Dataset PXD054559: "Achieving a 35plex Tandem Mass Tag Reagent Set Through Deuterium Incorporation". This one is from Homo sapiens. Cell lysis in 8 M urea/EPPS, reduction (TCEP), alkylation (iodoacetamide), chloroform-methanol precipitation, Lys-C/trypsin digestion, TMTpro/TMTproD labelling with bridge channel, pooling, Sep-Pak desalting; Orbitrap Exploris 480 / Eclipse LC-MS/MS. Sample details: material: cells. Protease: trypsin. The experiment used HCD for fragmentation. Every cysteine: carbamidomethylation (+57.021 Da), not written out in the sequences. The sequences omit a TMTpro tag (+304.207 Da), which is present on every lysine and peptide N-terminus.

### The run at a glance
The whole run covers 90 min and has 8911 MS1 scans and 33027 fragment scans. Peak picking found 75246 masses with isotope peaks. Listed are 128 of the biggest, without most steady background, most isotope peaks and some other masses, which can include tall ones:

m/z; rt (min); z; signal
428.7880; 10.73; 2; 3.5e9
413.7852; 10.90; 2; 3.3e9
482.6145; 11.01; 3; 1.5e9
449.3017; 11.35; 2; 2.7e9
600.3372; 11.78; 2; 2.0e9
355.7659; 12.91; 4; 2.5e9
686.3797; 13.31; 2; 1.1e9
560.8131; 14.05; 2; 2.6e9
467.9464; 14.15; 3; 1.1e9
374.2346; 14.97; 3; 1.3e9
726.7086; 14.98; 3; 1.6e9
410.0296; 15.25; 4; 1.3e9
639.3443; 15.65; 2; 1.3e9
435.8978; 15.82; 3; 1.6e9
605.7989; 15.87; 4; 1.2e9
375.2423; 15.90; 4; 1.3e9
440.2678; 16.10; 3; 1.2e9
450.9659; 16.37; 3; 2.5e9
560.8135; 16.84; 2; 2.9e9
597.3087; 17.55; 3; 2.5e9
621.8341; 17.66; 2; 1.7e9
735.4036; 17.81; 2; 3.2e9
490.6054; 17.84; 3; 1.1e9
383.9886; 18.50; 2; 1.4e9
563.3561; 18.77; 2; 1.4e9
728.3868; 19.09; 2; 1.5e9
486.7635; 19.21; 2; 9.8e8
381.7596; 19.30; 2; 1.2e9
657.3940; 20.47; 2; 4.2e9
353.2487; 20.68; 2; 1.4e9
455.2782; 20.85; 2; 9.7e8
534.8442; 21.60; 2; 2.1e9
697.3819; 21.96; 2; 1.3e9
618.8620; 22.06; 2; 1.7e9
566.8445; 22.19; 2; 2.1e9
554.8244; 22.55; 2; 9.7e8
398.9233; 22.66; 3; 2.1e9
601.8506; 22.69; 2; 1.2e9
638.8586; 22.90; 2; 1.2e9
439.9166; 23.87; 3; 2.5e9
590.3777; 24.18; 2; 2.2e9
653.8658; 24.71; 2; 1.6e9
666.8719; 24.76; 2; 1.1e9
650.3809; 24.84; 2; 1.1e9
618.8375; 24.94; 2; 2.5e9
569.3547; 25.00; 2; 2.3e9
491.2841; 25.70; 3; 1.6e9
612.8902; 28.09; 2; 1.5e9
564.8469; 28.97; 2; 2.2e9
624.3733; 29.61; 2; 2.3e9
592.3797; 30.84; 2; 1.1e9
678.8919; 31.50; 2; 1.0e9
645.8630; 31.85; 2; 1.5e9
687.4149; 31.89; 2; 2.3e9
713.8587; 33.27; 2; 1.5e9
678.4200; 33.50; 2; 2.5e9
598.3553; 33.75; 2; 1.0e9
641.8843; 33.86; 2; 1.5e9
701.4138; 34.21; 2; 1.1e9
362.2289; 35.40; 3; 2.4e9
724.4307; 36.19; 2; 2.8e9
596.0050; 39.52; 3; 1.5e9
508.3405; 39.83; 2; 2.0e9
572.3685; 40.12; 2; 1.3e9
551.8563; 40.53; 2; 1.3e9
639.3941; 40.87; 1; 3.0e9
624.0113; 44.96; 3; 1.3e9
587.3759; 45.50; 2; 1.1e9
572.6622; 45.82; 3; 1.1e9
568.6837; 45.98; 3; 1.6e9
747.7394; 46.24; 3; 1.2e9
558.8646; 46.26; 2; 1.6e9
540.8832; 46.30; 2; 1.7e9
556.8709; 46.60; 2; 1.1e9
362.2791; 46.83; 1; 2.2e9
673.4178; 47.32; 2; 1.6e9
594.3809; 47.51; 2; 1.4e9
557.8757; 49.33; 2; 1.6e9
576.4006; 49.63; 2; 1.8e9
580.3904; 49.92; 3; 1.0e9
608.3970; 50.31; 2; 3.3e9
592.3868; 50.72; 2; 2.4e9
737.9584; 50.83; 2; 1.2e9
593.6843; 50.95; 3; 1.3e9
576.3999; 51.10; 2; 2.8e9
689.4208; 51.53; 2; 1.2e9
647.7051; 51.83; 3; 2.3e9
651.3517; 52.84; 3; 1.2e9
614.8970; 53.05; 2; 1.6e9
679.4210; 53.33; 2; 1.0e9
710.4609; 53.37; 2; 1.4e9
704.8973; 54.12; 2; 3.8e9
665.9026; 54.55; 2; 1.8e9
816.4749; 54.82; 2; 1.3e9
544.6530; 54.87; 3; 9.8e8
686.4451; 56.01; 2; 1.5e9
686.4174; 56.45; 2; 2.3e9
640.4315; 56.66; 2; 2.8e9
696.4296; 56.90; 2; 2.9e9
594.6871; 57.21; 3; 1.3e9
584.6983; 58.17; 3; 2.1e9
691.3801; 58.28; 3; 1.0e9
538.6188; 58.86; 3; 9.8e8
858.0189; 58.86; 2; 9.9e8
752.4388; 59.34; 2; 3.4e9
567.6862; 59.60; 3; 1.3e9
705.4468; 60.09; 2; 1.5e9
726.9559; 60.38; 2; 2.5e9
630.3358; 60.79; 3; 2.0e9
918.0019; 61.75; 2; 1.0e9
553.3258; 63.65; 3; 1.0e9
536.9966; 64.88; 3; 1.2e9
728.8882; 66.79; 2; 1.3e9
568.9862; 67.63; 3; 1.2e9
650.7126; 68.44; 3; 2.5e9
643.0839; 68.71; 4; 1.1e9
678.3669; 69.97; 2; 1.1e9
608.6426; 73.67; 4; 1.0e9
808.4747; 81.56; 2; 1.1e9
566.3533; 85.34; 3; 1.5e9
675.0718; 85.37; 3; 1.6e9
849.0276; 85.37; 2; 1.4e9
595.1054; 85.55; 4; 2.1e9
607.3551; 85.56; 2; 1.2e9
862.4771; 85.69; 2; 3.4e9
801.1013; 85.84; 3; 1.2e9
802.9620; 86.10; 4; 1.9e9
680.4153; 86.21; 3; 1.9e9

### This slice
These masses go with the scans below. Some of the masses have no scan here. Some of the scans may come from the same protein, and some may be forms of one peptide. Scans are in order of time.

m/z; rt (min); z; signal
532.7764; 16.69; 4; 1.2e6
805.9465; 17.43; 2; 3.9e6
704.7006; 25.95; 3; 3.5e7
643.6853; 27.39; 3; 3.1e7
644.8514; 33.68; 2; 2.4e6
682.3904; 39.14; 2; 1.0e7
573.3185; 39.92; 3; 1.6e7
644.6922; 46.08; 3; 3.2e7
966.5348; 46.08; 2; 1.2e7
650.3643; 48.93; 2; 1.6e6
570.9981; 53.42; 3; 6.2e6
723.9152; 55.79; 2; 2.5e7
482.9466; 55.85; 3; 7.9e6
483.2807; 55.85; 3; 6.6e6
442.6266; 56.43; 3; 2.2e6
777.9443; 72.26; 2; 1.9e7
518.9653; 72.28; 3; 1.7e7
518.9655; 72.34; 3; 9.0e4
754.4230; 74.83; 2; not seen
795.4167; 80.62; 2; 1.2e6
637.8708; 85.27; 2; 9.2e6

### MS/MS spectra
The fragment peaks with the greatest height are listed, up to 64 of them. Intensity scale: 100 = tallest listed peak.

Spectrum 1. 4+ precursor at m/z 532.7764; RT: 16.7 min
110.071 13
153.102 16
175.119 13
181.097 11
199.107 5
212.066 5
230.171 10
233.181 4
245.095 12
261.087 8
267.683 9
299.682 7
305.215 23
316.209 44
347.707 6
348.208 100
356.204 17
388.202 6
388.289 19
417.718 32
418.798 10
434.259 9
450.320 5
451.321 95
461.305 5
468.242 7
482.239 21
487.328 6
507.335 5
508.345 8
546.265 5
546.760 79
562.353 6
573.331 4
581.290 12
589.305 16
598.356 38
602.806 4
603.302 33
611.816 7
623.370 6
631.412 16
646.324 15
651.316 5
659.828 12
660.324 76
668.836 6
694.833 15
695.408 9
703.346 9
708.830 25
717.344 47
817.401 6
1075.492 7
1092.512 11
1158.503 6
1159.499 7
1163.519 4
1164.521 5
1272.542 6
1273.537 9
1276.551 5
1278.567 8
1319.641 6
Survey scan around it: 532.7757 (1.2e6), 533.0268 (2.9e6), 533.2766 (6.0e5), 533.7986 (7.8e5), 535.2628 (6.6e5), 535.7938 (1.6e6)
Best candidate: EREDEELNNPM[Oxidation]K
How sure: 99%
Close rivals: n/a
Source protein: Splicing factor YJU2 (YJU2, Q9BW85)
Peak assignments: PM[Oxidation] internal = 245.095, y2-64^2 = 267.683, y2^2 = 299.682, intact tag = 305.215, y3-64^2 = 316.209, y3^2 = 348.208, b4^2 = 417.718, b1 = 434.259, y1 = 451.321, b5^2 = 482.239, b6^2 = 546.760, b2-17 = 573.331, y2 = 598.356, b7^2 = 603.302, y3-64 = 631.412, b8-18^2 = 651.316, b8^2 = 660.324, y3 = 695.408, b9-17^2 = 708.830, b9^2 = 717.344, b4-17 = 817.401, b6-17 = 1075.492, b6 = 1092.512, b8 = 1319.641

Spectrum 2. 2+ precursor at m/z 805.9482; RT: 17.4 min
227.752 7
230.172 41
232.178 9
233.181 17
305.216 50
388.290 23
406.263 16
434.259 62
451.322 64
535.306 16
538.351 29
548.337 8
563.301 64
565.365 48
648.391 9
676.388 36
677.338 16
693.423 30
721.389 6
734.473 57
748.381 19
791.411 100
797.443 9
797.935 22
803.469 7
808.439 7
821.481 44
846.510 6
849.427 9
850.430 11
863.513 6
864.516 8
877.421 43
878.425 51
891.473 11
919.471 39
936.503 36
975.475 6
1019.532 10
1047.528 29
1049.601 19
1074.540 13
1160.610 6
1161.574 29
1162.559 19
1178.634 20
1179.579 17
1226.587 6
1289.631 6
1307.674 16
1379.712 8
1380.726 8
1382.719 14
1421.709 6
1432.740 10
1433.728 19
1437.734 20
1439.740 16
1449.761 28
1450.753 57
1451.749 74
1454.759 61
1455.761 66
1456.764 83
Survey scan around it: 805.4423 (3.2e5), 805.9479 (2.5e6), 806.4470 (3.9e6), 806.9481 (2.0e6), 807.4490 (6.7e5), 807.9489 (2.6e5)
Best candidate: EENAEPVSK
How sure: 99%
Close rivals: n/a
Source protein: FAS-associated factor 1 (FAF1, Q9UNN5)
Peak assignments: intact tag = 305.216, a1 = 406.263, b1 = 434.259, y1 = 451.322, a2 = 535.306, y2 = 538.351, b2 = 563.301, b3 = 677.338, y4 = 734.473, b4 = 748.381, p-17^2 = 797.443, a5 = 849.427, y5 = 863.513, b5 = 877.421, y8-17 = 1160.610

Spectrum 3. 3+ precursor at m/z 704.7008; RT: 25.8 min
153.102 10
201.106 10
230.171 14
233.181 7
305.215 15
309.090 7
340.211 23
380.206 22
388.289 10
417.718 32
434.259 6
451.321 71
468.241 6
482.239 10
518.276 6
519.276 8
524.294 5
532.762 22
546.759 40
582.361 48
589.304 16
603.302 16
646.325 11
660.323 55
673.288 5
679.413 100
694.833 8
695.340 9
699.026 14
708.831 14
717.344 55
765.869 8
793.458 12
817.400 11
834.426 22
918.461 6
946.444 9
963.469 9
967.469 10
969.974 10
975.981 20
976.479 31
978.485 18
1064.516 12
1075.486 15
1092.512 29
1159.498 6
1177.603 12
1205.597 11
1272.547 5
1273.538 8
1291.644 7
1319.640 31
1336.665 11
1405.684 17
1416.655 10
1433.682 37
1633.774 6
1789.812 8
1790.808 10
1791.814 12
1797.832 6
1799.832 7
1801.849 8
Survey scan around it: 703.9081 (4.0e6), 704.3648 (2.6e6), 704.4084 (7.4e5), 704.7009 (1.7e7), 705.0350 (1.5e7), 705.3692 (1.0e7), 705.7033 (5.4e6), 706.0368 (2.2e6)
Compared with scan 1, the neutral mass is about 16.00 Da lighter. Recurring here: that scan's b5^2, b6, b6^2, b7^2, b8, b8^2, b9^2 and y1. Moved by the same mass, divided by the ion's charge: scan 1's y2 to 582.361, y3 to 679.413, y3^2 to 340.211.
Best candidate: EREDEELNNPMK
How sure: 99%
Close rivals: n/a
Source protein: Splicing factor YJU2 (YJU2, Q9BW85)
Peak assignments: intact tag = 305.215, y3^2 = 340.211, b4^2 = 417.718, b1 = 434.259, y1 = 451.321, b5^2 = 482.239, b6^2 = 546.759, y2 = 582.361, b7^2 = 603.302, b8^2 = 660.323, y3 = 679.413, p-17^3 = 699.026, b9-17^2 = 708.831, b9^2 = 717.344, b10^2 = 765.869, y4 = 793.458, b4-17 = 817.400, b4 = 834.426, b5-17 = 946.444, b5 = 963.469, a6 = 1064.516, b6-17 = 1075.486, b6 = 1092.512, a7 = 1177.603, b7 = 1205.597, a8 = 1291.644, b8 = 1319.640, a9 = 1405.684, b9-17 = 1416.655, b9 = 1433.682

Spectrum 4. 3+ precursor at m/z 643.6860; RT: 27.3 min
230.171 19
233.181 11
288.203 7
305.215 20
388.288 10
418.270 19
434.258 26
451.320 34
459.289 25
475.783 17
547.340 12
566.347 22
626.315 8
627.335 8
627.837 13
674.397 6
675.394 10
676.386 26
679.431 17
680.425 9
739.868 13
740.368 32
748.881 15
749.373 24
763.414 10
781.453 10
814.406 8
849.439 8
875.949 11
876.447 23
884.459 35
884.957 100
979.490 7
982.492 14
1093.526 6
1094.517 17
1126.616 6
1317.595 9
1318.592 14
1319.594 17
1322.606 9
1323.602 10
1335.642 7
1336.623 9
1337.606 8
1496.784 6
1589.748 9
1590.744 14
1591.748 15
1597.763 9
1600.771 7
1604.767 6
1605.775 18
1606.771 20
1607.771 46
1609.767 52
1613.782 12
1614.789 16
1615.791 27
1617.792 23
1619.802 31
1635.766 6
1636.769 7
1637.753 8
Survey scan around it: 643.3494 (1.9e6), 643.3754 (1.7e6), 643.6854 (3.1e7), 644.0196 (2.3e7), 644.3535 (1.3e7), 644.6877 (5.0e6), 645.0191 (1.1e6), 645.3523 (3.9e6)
Best candidate: ELESSEDRLDK
How sure: 99%
Close rivals: n/a
Source protein: Leucine zipper protein 1 (LUZP1, Q86V48)
Peak assignments: intact tag = 305.215, y4^2 = 418.270, b1 = 434.258, y1 = 451.320, y5^2 = 475.783, b2 = 547.340, y2 = 566.347, y8^2 = 627.335, b3 = 676.386, y3 = 679.431, b10^2 = 739.868, b4 = 763.414, b6 = 979.490, b7 = 1094.517

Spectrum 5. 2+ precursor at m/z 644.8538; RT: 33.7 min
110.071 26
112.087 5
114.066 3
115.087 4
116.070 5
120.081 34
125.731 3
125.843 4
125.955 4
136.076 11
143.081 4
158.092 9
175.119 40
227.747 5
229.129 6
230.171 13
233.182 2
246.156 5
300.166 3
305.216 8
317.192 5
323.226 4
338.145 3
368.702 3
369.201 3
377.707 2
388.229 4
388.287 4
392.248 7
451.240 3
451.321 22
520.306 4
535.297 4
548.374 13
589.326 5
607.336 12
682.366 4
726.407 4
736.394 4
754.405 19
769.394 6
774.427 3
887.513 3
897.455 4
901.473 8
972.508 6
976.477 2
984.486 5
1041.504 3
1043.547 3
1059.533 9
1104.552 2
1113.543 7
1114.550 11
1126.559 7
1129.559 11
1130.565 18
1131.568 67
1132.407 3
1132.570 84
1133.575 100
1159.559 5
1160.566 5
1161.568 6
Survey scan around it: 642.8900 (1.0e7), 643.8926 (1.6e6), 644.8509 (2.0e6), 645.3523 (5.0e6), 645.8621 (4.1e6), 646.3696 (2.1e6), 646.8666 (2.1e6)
Best candidate: SQSFFAAAR
How sure: 99%
Close rivals: n/a
Source protein: Insulin receptor substrate 4 (IRS4, O14654)
Peak assignments: R-17 immonium = 112.087, F immonium = 120.081, y1-17 = 158.092, y1 = 175.119, y2-17 = 229.129, y2 = 246.156, y3-17 = 300.166, intact tag = 305.216, y3 = 317.192, y4 = 388.229, b1 = 392.248, b2 = 520.306, y5 = 535.297, b3-18 = 589.326, b3 = 607.336, y6 = 682.366, a4 = 726.407, b4-18 = 736.394, b4 = 754.405, y7 = 769.394, y8 = 897.455, b5 = 901.473, b6 = 972.508, b7 = 1043.547

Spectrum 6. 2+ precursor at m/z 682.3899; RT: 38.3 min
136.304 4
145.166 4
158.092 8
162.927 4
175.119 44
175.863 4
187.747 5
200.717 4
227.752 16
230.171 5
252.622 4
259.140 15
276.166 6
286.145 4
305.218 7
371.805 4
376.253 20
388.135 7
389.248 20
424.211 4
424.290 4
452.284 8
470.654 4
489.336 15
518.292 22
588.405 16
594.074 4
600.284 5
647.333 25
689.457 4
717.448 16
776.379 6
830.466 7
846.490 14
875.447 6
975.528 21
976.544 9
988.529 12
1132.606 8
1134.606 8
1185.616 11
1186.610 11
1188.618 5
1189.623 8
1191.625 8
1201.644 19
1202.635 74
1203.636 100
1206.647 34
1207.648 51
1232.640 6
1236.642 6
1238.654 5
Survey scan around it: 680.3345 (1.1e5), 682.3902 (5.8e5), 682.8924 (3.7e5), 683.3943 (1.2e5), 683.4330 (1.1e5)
Best candidate: ALVEEEITR
How sure: 99%
Close rivals: n/a
Source protein: Cyclin-G-associated kinase (GAK, O14976)
Peak assignments: y1-17 = 158.092, y1 = 175.119, y2-17 = 259.140, y2 = 276.166, b1 = 376.253, EEE internal = 388.135, y3 = 389.248, b2 = 489.336, y4 = 518.292, b3 = 588.405, y5 = 647.333, b4 = 717.448, y6 = 776.379, b5 = 846.490, y7 = 875.447, b6 = 975.528, y8 = 988.529

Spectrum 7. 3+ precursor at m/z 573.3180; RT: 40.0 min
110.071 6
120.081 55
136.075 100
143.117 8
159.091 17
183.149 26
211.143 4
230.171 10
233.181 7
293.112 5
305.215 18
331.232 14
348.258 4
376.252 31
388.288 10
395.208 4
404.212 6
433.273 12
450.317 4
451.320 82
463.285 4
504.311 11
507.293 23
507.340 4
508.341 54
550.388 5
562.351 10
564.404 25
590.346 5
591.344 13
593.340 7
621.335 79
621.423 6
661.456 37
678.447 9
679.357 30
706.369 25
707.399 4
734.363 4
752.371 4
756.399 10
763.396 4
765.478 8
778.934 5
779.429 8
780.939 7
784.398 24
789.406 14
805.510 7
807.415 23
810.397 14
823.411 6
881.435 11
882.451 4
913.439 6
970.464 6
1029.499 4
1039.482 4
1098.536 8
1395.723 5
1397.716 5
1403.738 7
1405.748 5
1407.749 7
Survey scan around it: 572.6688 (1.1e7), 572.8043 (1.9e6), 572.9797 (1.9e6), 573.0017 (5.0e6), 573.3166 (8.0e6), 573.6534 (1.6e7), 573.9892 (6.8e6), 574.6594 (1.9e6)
Best candidate: AMNYEGSPIK
How sure: 99%
Close rivals: n/a
Source protein: Nucleophosmin (NPM1, P06748)
Peak assignments: Y immonium = 136.075, PI-28 internal = 183.149, PI internal = 211.143, YE internal = 293.112, intact tag = 305.215, y3^2 = 331.232, a1 = 348.258, b1 = 376.252, y1 = 451.320, b2 = 507.293, y2 = 564.404, a3 = 593.340, b3 = 621.335, y3 = 661.456, a4 = 756.399, b4 = 784.398, y5 = 805.510, b5 = 913.439, b6 = 970.464, b7-18 = 1039.482

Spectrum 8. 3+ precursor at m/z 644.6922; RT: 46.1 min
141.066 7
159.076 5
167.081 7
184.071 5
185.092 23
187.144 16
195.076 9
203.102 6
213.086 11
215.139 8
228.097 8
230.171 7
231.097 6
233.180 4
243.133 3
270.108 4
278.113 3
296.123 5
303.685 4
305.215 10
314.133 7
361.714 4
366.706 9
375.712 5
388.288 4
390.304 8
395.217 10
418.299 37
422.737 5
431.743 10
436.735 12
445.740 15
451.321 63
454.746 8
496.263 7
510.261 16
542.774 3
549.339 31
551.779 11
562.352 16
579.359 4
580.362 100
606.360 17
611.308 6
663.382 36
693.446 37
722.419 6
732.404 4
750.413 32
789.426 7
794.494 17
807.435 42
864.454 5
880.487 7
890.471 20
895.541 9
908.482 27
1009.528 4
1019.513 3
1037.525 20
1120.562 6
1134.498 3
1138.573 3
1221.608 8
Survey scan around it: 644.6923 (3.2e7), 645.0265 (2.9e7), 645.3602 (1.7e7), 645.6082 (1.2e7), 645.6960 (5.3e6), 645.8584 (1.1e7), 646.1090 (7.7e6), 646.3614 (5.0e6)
Best candidate: IMGGSGTETTLEK
How sure: 99%
Close rivals: n/a
Source protein: Leucine zipper protein 1 (LUZP1, Q86V48)
Peak assignments: GT-18 internal = 141.066, GT internal = 159.076, TT-18 internal = 185.092, TL-28 internal = 187.144, TT internal = 203.102, TE-18 internal = 213.086, TL internal = 215.139, TE internal = 231.097, LE internal = 243.133, intact tag = 305.215, a1 = 390.304, b1 = 418.299, y1 = 451.321, b2 = 549.339, y2-18 = 562.352, y2 = 580.362, b3 = 606.360, b4 = 663.382, y3 = 693.446, a5 = 722.419, b5-18 = 732.404, b5 = 750.413, b6-18 = 789.426, y4 = 794.494, b6 = 807.435, a7 = 880.487, b7-18 = 890.471, y5 = 895.541, b7 = 908.482, a8 = 1009.528, b8-18 = 1019.513, b8 = 1037.525, b9-18 = 1120.562, b9 = 1138.573, b10-18 = 1221.608

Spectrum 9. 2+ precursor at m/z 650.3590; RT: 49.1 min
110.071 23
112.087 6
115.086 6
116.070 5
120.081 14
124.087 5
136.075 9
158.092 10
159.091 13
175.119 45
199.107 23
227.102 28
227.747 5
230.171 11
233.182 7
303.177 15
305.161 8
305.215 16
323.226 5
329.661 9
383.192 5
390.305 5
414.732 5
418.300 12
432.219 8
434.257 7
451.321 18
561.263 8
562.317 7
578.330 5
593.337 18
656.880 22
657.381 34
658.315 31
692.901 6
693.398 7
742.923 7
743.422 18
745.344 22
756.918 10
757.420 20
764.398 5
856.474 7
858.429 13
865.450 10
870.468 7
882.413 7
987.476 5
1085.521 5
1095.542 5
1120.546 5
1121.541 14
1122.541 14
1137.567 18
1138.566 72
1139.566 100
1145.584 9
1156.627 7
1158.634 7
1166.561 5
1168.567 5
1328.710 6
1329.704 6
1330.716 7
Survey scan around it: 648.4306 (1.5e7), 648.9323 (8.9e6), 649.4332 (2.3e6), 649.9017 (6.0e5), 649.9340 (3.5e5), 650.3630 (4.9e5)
Best candidate: LCEGTLFR
How sure: 99%
Close rivals: n/a
Source protein: Engulfment and cell motility protein 3 (ELMO3, Q96BJ8)
Peak assignments: R-17 immonium = 112.087, F immonium = 120.081, y1-17 = 158.092, y1 = 175.119, y2-17 = 305.161, intact tag = 305.215, a1 = 390.305, b1 = 418.300, b2 = 578.330, y5 = 593.337, b4 = 764.398, b5 = 865.450, y7 = 882.413

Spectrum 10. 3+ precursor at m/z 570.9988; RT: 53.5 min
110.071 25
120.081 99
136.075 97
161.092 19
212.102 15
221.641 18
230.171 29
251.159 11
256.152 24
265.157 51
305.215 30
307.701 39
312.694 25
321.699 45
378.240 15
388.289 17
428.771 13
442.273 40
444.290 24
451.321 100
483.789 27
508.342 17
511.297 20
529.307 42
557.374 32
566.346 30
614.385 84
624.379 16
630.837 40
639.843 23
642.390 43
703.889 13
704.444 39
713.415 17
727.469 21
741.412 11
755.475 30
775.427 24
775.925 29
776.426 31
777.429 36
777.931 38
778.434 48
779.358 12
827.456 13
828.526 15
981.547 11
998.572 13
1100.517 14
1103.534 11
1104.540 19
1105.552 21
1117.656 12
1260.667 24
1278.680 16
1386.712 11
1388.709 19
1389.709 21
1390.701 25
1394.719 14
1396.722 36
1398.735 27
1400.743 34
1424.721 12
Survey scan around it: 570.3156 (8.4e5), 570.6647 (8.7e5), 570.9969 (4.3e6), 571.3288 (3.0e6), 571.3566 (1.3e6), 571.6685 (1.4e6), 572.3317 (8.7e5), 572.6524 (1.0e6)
Best candidate: RLFYNFDK
How sure: 98%
Close rivals: n/a
Source protein: DNA mismatch repair protein Msh6 (MSH6, P52701)
Peak assignments: F immonium = 120.081, Y immonium = 136.075, intact tag = 305.215, y1 = 451.321, b2-17 = 557.374, y2 = 566.346, b7^2 = 630.837, b3-17 = 704.444, y3 = 713.415, y4 = 827.456, b5-17 = 981.547, b5 = 998.572, b7 = 1260.667

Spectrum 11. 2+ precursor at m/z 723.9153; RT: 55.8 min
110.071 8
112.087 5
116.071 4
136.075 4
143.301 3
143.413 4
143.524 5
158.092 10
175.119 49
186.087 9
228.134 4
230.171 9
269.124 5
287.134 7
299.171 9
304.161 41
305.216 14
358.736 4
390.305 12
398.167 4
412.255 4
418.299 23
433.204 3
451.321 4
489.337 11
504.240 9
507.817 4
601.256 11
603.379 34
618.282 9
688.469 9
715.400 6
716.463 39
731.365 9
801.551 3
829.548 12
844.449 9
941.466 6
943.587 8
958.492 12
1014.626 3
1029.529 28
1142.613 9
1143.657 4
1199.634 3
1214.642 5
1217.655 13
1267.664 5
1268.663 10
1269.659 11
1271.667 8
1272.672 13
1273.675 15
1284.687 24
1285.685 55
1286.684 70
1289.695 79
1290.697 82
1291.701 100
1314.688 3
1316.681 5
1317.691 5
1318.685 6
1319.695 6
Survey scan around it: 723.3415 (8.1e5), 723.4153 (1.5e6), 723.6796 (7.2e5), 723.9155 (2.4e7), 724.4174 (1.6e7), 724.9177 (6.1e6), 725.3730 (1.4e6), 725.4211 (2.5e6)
Best candidate: LANLINAEER
How sure: 99%
Close rivals: n/a
Source protein: DNA mismatch repair protein Msh6 (MSH6, P52701)
Peak assignments: R-17 immonium = 112.087, y1-17 = 158.092, y1 = 175.119, y2-17 = 287.134, ANL internal = 299.171, y2 = 304.161, intact tag = 305.216, a1 = 390.305, ANLI internal = 412.255, b1 = 418.299, y3 = 433.204, b2 = 489.337, y4 = 504.240, y5-17 = 601.256, b3 = 603.379, y5 = 618.282, a4 = 688.469, p-17^2 = 715.400, b4 = 716.463, y6 = 731.365, a5 = 801.551, b5 = 829.548, y7 = 844.449, y8-17 = 941.466, b6 = 943.587, y8 = 958.492, b7 = 1014.626, y9 = 1029.529, b8 = 1143.657

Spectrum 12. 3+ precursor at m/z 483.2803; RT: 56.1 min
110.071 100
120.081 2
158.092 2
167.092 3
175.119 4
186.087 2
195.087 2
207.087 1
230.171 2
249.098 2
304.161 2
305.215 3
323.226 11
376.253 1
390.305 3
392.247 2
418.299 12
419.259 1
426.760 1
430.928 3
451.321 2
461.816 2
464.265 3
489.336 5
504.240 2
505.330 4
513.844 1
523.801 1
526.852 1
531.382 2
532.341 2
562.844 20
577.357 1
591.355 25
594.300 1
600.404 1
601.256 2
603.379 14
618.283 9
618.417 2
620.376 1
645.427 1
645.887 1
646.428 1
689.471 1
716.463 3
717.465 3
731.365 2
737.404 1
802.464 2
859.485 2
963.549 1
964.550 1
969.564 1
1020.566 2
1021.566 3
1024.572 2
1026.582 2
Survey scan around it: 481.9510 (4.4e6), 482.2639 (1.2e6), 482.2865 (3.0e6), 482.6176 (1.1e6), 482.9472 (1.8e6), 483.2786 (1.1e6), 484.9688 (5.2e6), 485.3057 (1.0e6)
Best candidate: LANLINAEER with an M+1 precursor
How sure: 99%
Close rivals: n/a
Source protein: DNA mismatch repair protein Msh6 (MSH6, P52701)
Peak assignments: y1-17 = 158.092, y1 = 175.119, y2 = 304.161, intact tag = 305.215, a1 = 390.305, b1 = 418.299, b2 = 489.336, y4 = 504.240, y5-17 = 601.256, b3 = 603.379, y5 = 618.283, b4 = 716.463, b4 13C = 717.465, y6 = 731.365

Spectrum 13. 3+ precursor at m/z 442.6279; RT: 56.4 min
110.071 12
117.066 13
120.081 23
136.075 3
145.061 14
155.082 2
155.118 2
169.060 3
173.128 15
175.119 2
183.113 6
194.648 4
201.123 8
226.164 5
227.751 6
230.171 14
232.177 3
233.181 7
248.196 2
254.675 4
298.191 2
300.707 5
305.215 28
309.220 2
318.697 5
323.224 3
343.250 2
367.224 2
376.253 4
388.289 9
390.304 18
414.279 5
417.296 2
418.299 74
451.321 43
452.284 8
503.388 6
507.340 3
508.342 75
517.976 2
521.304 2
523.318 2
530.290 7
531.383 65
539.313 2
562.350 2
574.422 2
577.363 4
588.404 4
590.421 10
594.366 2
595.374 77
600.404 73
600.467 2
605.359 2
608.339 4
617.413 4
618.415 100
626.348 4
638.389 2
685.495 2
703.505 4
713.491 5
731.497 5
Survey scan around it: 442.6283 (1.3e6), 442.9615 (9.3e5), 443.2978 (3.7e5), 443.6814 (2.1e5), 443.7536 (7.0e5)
Best candidate: LLSISGK
How sure: 40%
Close rivals: LLSLSGK, 40%; ILSLSGK, 15%
Source protein: Nucleophosmin (NPM1, P06748) (or a close relative)
Peak assignments (best match): SG-28 internal = 117.066, SG internal = 145.061, LS-28 internal = 173.128, LS-18 internal = 183.113, LS internal = 201.123, y1^2 = 226.164, y2^2 = 254.675, y3^2 = 298.191, intact tag = 305.215, a1 = 390.304, b1 = 418.299, y1 = 451.321, a2 = 503.388, y2 = 508.342, b2 = 531.383, y3-18 = 577.363, a3 = 590.421, y3 = 595.374, b3-18 = 600.404, b3 = 618.415, a4 = 703.505, b4-18 = 713.491, b4 = 731.497

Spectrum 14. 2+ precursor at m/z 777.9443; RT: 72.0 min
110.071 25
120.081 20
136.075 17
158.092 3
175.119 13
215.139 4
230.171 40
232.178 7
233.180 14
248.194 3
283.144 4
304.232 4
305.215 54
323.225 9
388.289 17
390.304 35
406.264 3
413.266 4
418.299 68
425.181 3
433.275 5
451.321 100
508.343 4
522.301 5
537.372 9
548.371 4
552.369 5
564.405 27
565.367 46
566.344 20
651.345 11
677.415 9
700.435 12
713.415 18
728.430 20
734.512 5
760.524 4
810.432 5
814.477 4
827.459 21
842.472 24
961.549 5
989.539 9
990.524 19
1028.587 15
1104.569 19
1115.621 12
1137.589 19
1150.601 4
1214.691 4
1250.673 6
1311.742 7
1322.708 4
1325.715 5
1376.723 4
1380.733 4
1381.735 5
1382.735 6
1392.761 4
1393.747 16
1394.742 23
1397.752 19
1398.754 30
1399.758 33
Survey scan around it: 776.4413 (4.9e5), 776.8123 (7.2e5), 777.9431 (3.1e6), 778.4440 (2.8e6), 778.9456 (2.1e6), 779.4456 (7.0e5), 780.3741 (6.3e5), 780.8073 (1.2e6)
Relative to scan 10, the neutral mass is about 156.10 Da lighter. Shared peaks include that scan's y1, y2, y3 and y4. Moved by the same mass: that scan's b5 to 842.472 (b4 here), b7 to 1104.569 (b6 here).
Best candidate: LFYNFDK
How sure: 99%
Close rivals: n/a
Source protein: DNA mismatch repair protein Msh6 (MSH6, P52701)
Peak assignments: F immonium = 120.081, Y immonium = 136.075, intact tag = 305.215, a1 = 390.304, b1 = 418.299, FYN internal = 425.181, y1 = 451.321, a2 = 537.372, b2 = 565.367, y2 = 566.344, a3 = 700.435, y3 = 713.415, b3 = 728.430, y4-17 = 810.432, a4 = 814.477, y4 = 827.459, b4 = 842.472, a5 = 961.549, b5 = 989.539, y5 = 990.524, b6 = 1104.569, y6 = 1137.589

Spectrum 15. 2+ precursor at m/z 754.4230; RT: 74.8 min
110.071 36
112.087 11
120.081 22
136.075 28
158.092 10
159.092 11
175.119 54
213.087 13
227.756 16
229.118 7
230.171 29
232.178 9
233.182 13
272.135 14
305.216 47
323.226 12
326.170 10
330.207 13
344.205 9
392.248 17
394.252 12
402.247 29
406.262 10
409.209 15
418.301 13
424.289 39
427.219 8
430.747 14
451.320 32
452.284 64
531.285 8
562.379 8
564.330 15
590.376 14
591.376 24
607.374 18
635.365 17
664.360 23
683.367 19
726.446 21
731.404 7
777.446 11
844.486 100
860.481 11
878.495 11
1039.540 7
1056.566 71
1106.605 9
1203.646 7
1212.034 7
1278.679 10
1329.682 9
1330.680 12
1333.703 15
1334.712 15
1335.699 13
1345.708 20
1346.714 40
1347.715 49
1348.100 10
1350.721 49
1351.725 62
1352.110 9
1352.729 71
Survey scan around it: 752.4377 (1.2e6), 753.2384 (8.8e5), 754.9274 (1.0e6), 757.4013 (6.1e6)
Best candidate: FPDLTVELNR
How sure: 99%
Close rivals: n/a
Source protein: DNA mismatch repair protein Msh6 (MSH6, P52701)
Peak assignments: R-17 immonium = 112.087, F immonium = 120.081, y1-17 = 158.092, y1 = 175.119, y2-17 = 272.135, intact tag = 305.216, PDL internal = 326.170, y3 = 402.247, a1 = 424.289, PDLT internal = 427.219, b1 = 452.284, y4 = 531.285, b3 = 664.360, y6 = 731.404, b4 = 777.446, y7 = 844.486, b5-18 = 860.481, b5 = 878.495, y9-17 = 1039.540, y9 = 1056.566, b7 = 1106.605

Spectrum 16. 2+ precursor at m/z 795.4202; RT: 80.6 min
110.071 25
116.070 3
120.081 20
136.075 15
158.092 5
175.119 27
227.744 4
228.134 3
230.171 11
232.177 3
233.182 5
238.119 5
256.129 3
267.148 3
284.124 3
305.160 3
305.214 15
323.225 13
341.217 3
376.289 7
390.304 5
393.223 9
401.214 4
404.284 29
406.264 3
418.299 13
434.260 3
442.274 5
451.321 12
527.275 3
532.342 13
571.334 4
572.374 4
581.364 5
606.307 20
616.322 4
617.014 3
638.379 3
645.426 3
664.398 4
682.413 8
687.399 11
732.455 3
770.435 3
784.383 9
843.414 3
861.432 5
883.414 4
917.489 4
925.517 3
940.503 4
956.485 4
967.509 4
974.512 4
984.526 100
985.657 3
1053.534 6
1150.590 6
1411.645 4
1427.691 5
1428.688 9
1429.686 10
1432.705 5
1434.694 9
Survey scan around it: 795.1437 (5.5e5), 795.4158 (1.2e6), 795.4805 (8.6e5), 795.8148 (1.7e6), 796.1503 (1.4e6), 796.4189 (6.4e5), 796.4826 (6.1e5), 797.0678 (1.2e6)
Best candidate: EGDPGTIFFFR
How sure: 95%
Close rivals: n/a
Source protein: Required for meiotic nuclear division protein 1 homolog (RMND1, Q9NWS8)
Peak assignments: F immonium = 120.081, y1-17 = 158.092, y1 = 175.119, PGT-18 internal = 238.119, PGT internal = 256.129, y2-17 = 305.160, intact tag = 305.214, a1 = 406.264, b1 = 434.260, b3 = 606.307, y4 = 616.322, b6-18 = 843.414, b6 = 861.432, b7-18 = 956.485, y8-17 = 967.509, b7 = 974.512, y8 = 984.526

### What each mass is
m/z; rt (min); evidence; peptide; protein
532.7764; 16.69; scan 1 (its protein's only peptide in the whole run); EREDEELNNPM[Oxidation]K; YJU2 (rests on one peptide)
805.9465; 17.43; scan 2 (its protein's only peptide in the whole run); EENAEPVSK; FAF1 (rests on one peptide)
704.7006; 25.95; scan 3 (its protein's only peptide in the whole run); EREDEELNNPMK; YJU2 (rests on one peptide)
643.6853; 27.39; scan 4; ELESSEDRLDK; LUZP1
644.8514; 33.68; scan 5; SQSFFAAAR; IRS4
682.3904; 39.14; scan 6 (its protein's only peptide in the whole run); ALVEEEITR; GAK (rests on one peptide)
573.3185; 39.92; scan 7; AMNYEGSPIK; NPM1
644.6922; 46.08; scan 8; IMGGSGTETTLEK; LUZP1
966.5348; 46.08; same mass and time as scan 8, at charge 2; IMGGSGTETTLEK; LUZP1
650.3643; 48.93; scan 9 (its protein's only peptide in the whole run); LCEGTLFR; ELMO3 (rests on one peptide)
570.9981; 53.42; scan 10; RLFYNFDK; MSH6
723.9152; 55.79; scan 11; LANLINAEER; MSH6
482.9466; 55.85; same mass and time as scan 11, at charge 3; LANLINAEER; MSH6
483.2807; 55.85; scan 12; LANLINAEER with an M+1 precursor; MSH6
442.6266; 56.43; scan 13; LLSISGK (I or L uncertain); NPM1 (or a close relative)
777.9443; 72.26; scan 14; LFYNFDK; MSH6
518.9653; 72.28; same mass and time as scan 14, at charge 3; LFYNFDK; MSH6
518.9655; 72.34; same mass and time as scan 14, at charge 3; LFYNFDK; MSH6
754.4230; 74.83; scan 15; FPDLTVELNR; MSH6
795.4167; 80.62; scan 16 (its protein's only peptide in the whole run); EGDPGTIFFFR; RMND1 (rests on one peptide)
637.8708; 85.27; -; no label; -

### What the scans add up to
- Scans 4 and 8: 2 peptides of Leucine zipper protein 1 (LUZP1, Q86V48). These scans cover residues 164-174 and 768-780 of its 1076 residues.
- Scans 7 and 13: 2 peptides of Nucleophosmin (NPM1, P06748). These scans cover residues 64-73 and 135-141 of its 294 residues. 1 of the peptides could also come from a close relative.
- Scans 10, 11, 12, 14 and 15: 4 peptides of DNA mismatch repair protein Msh6 (MSH6, P52701). These scans cover residues 902-911, 1015-1024 and 1035-1042 of its 1360 residues.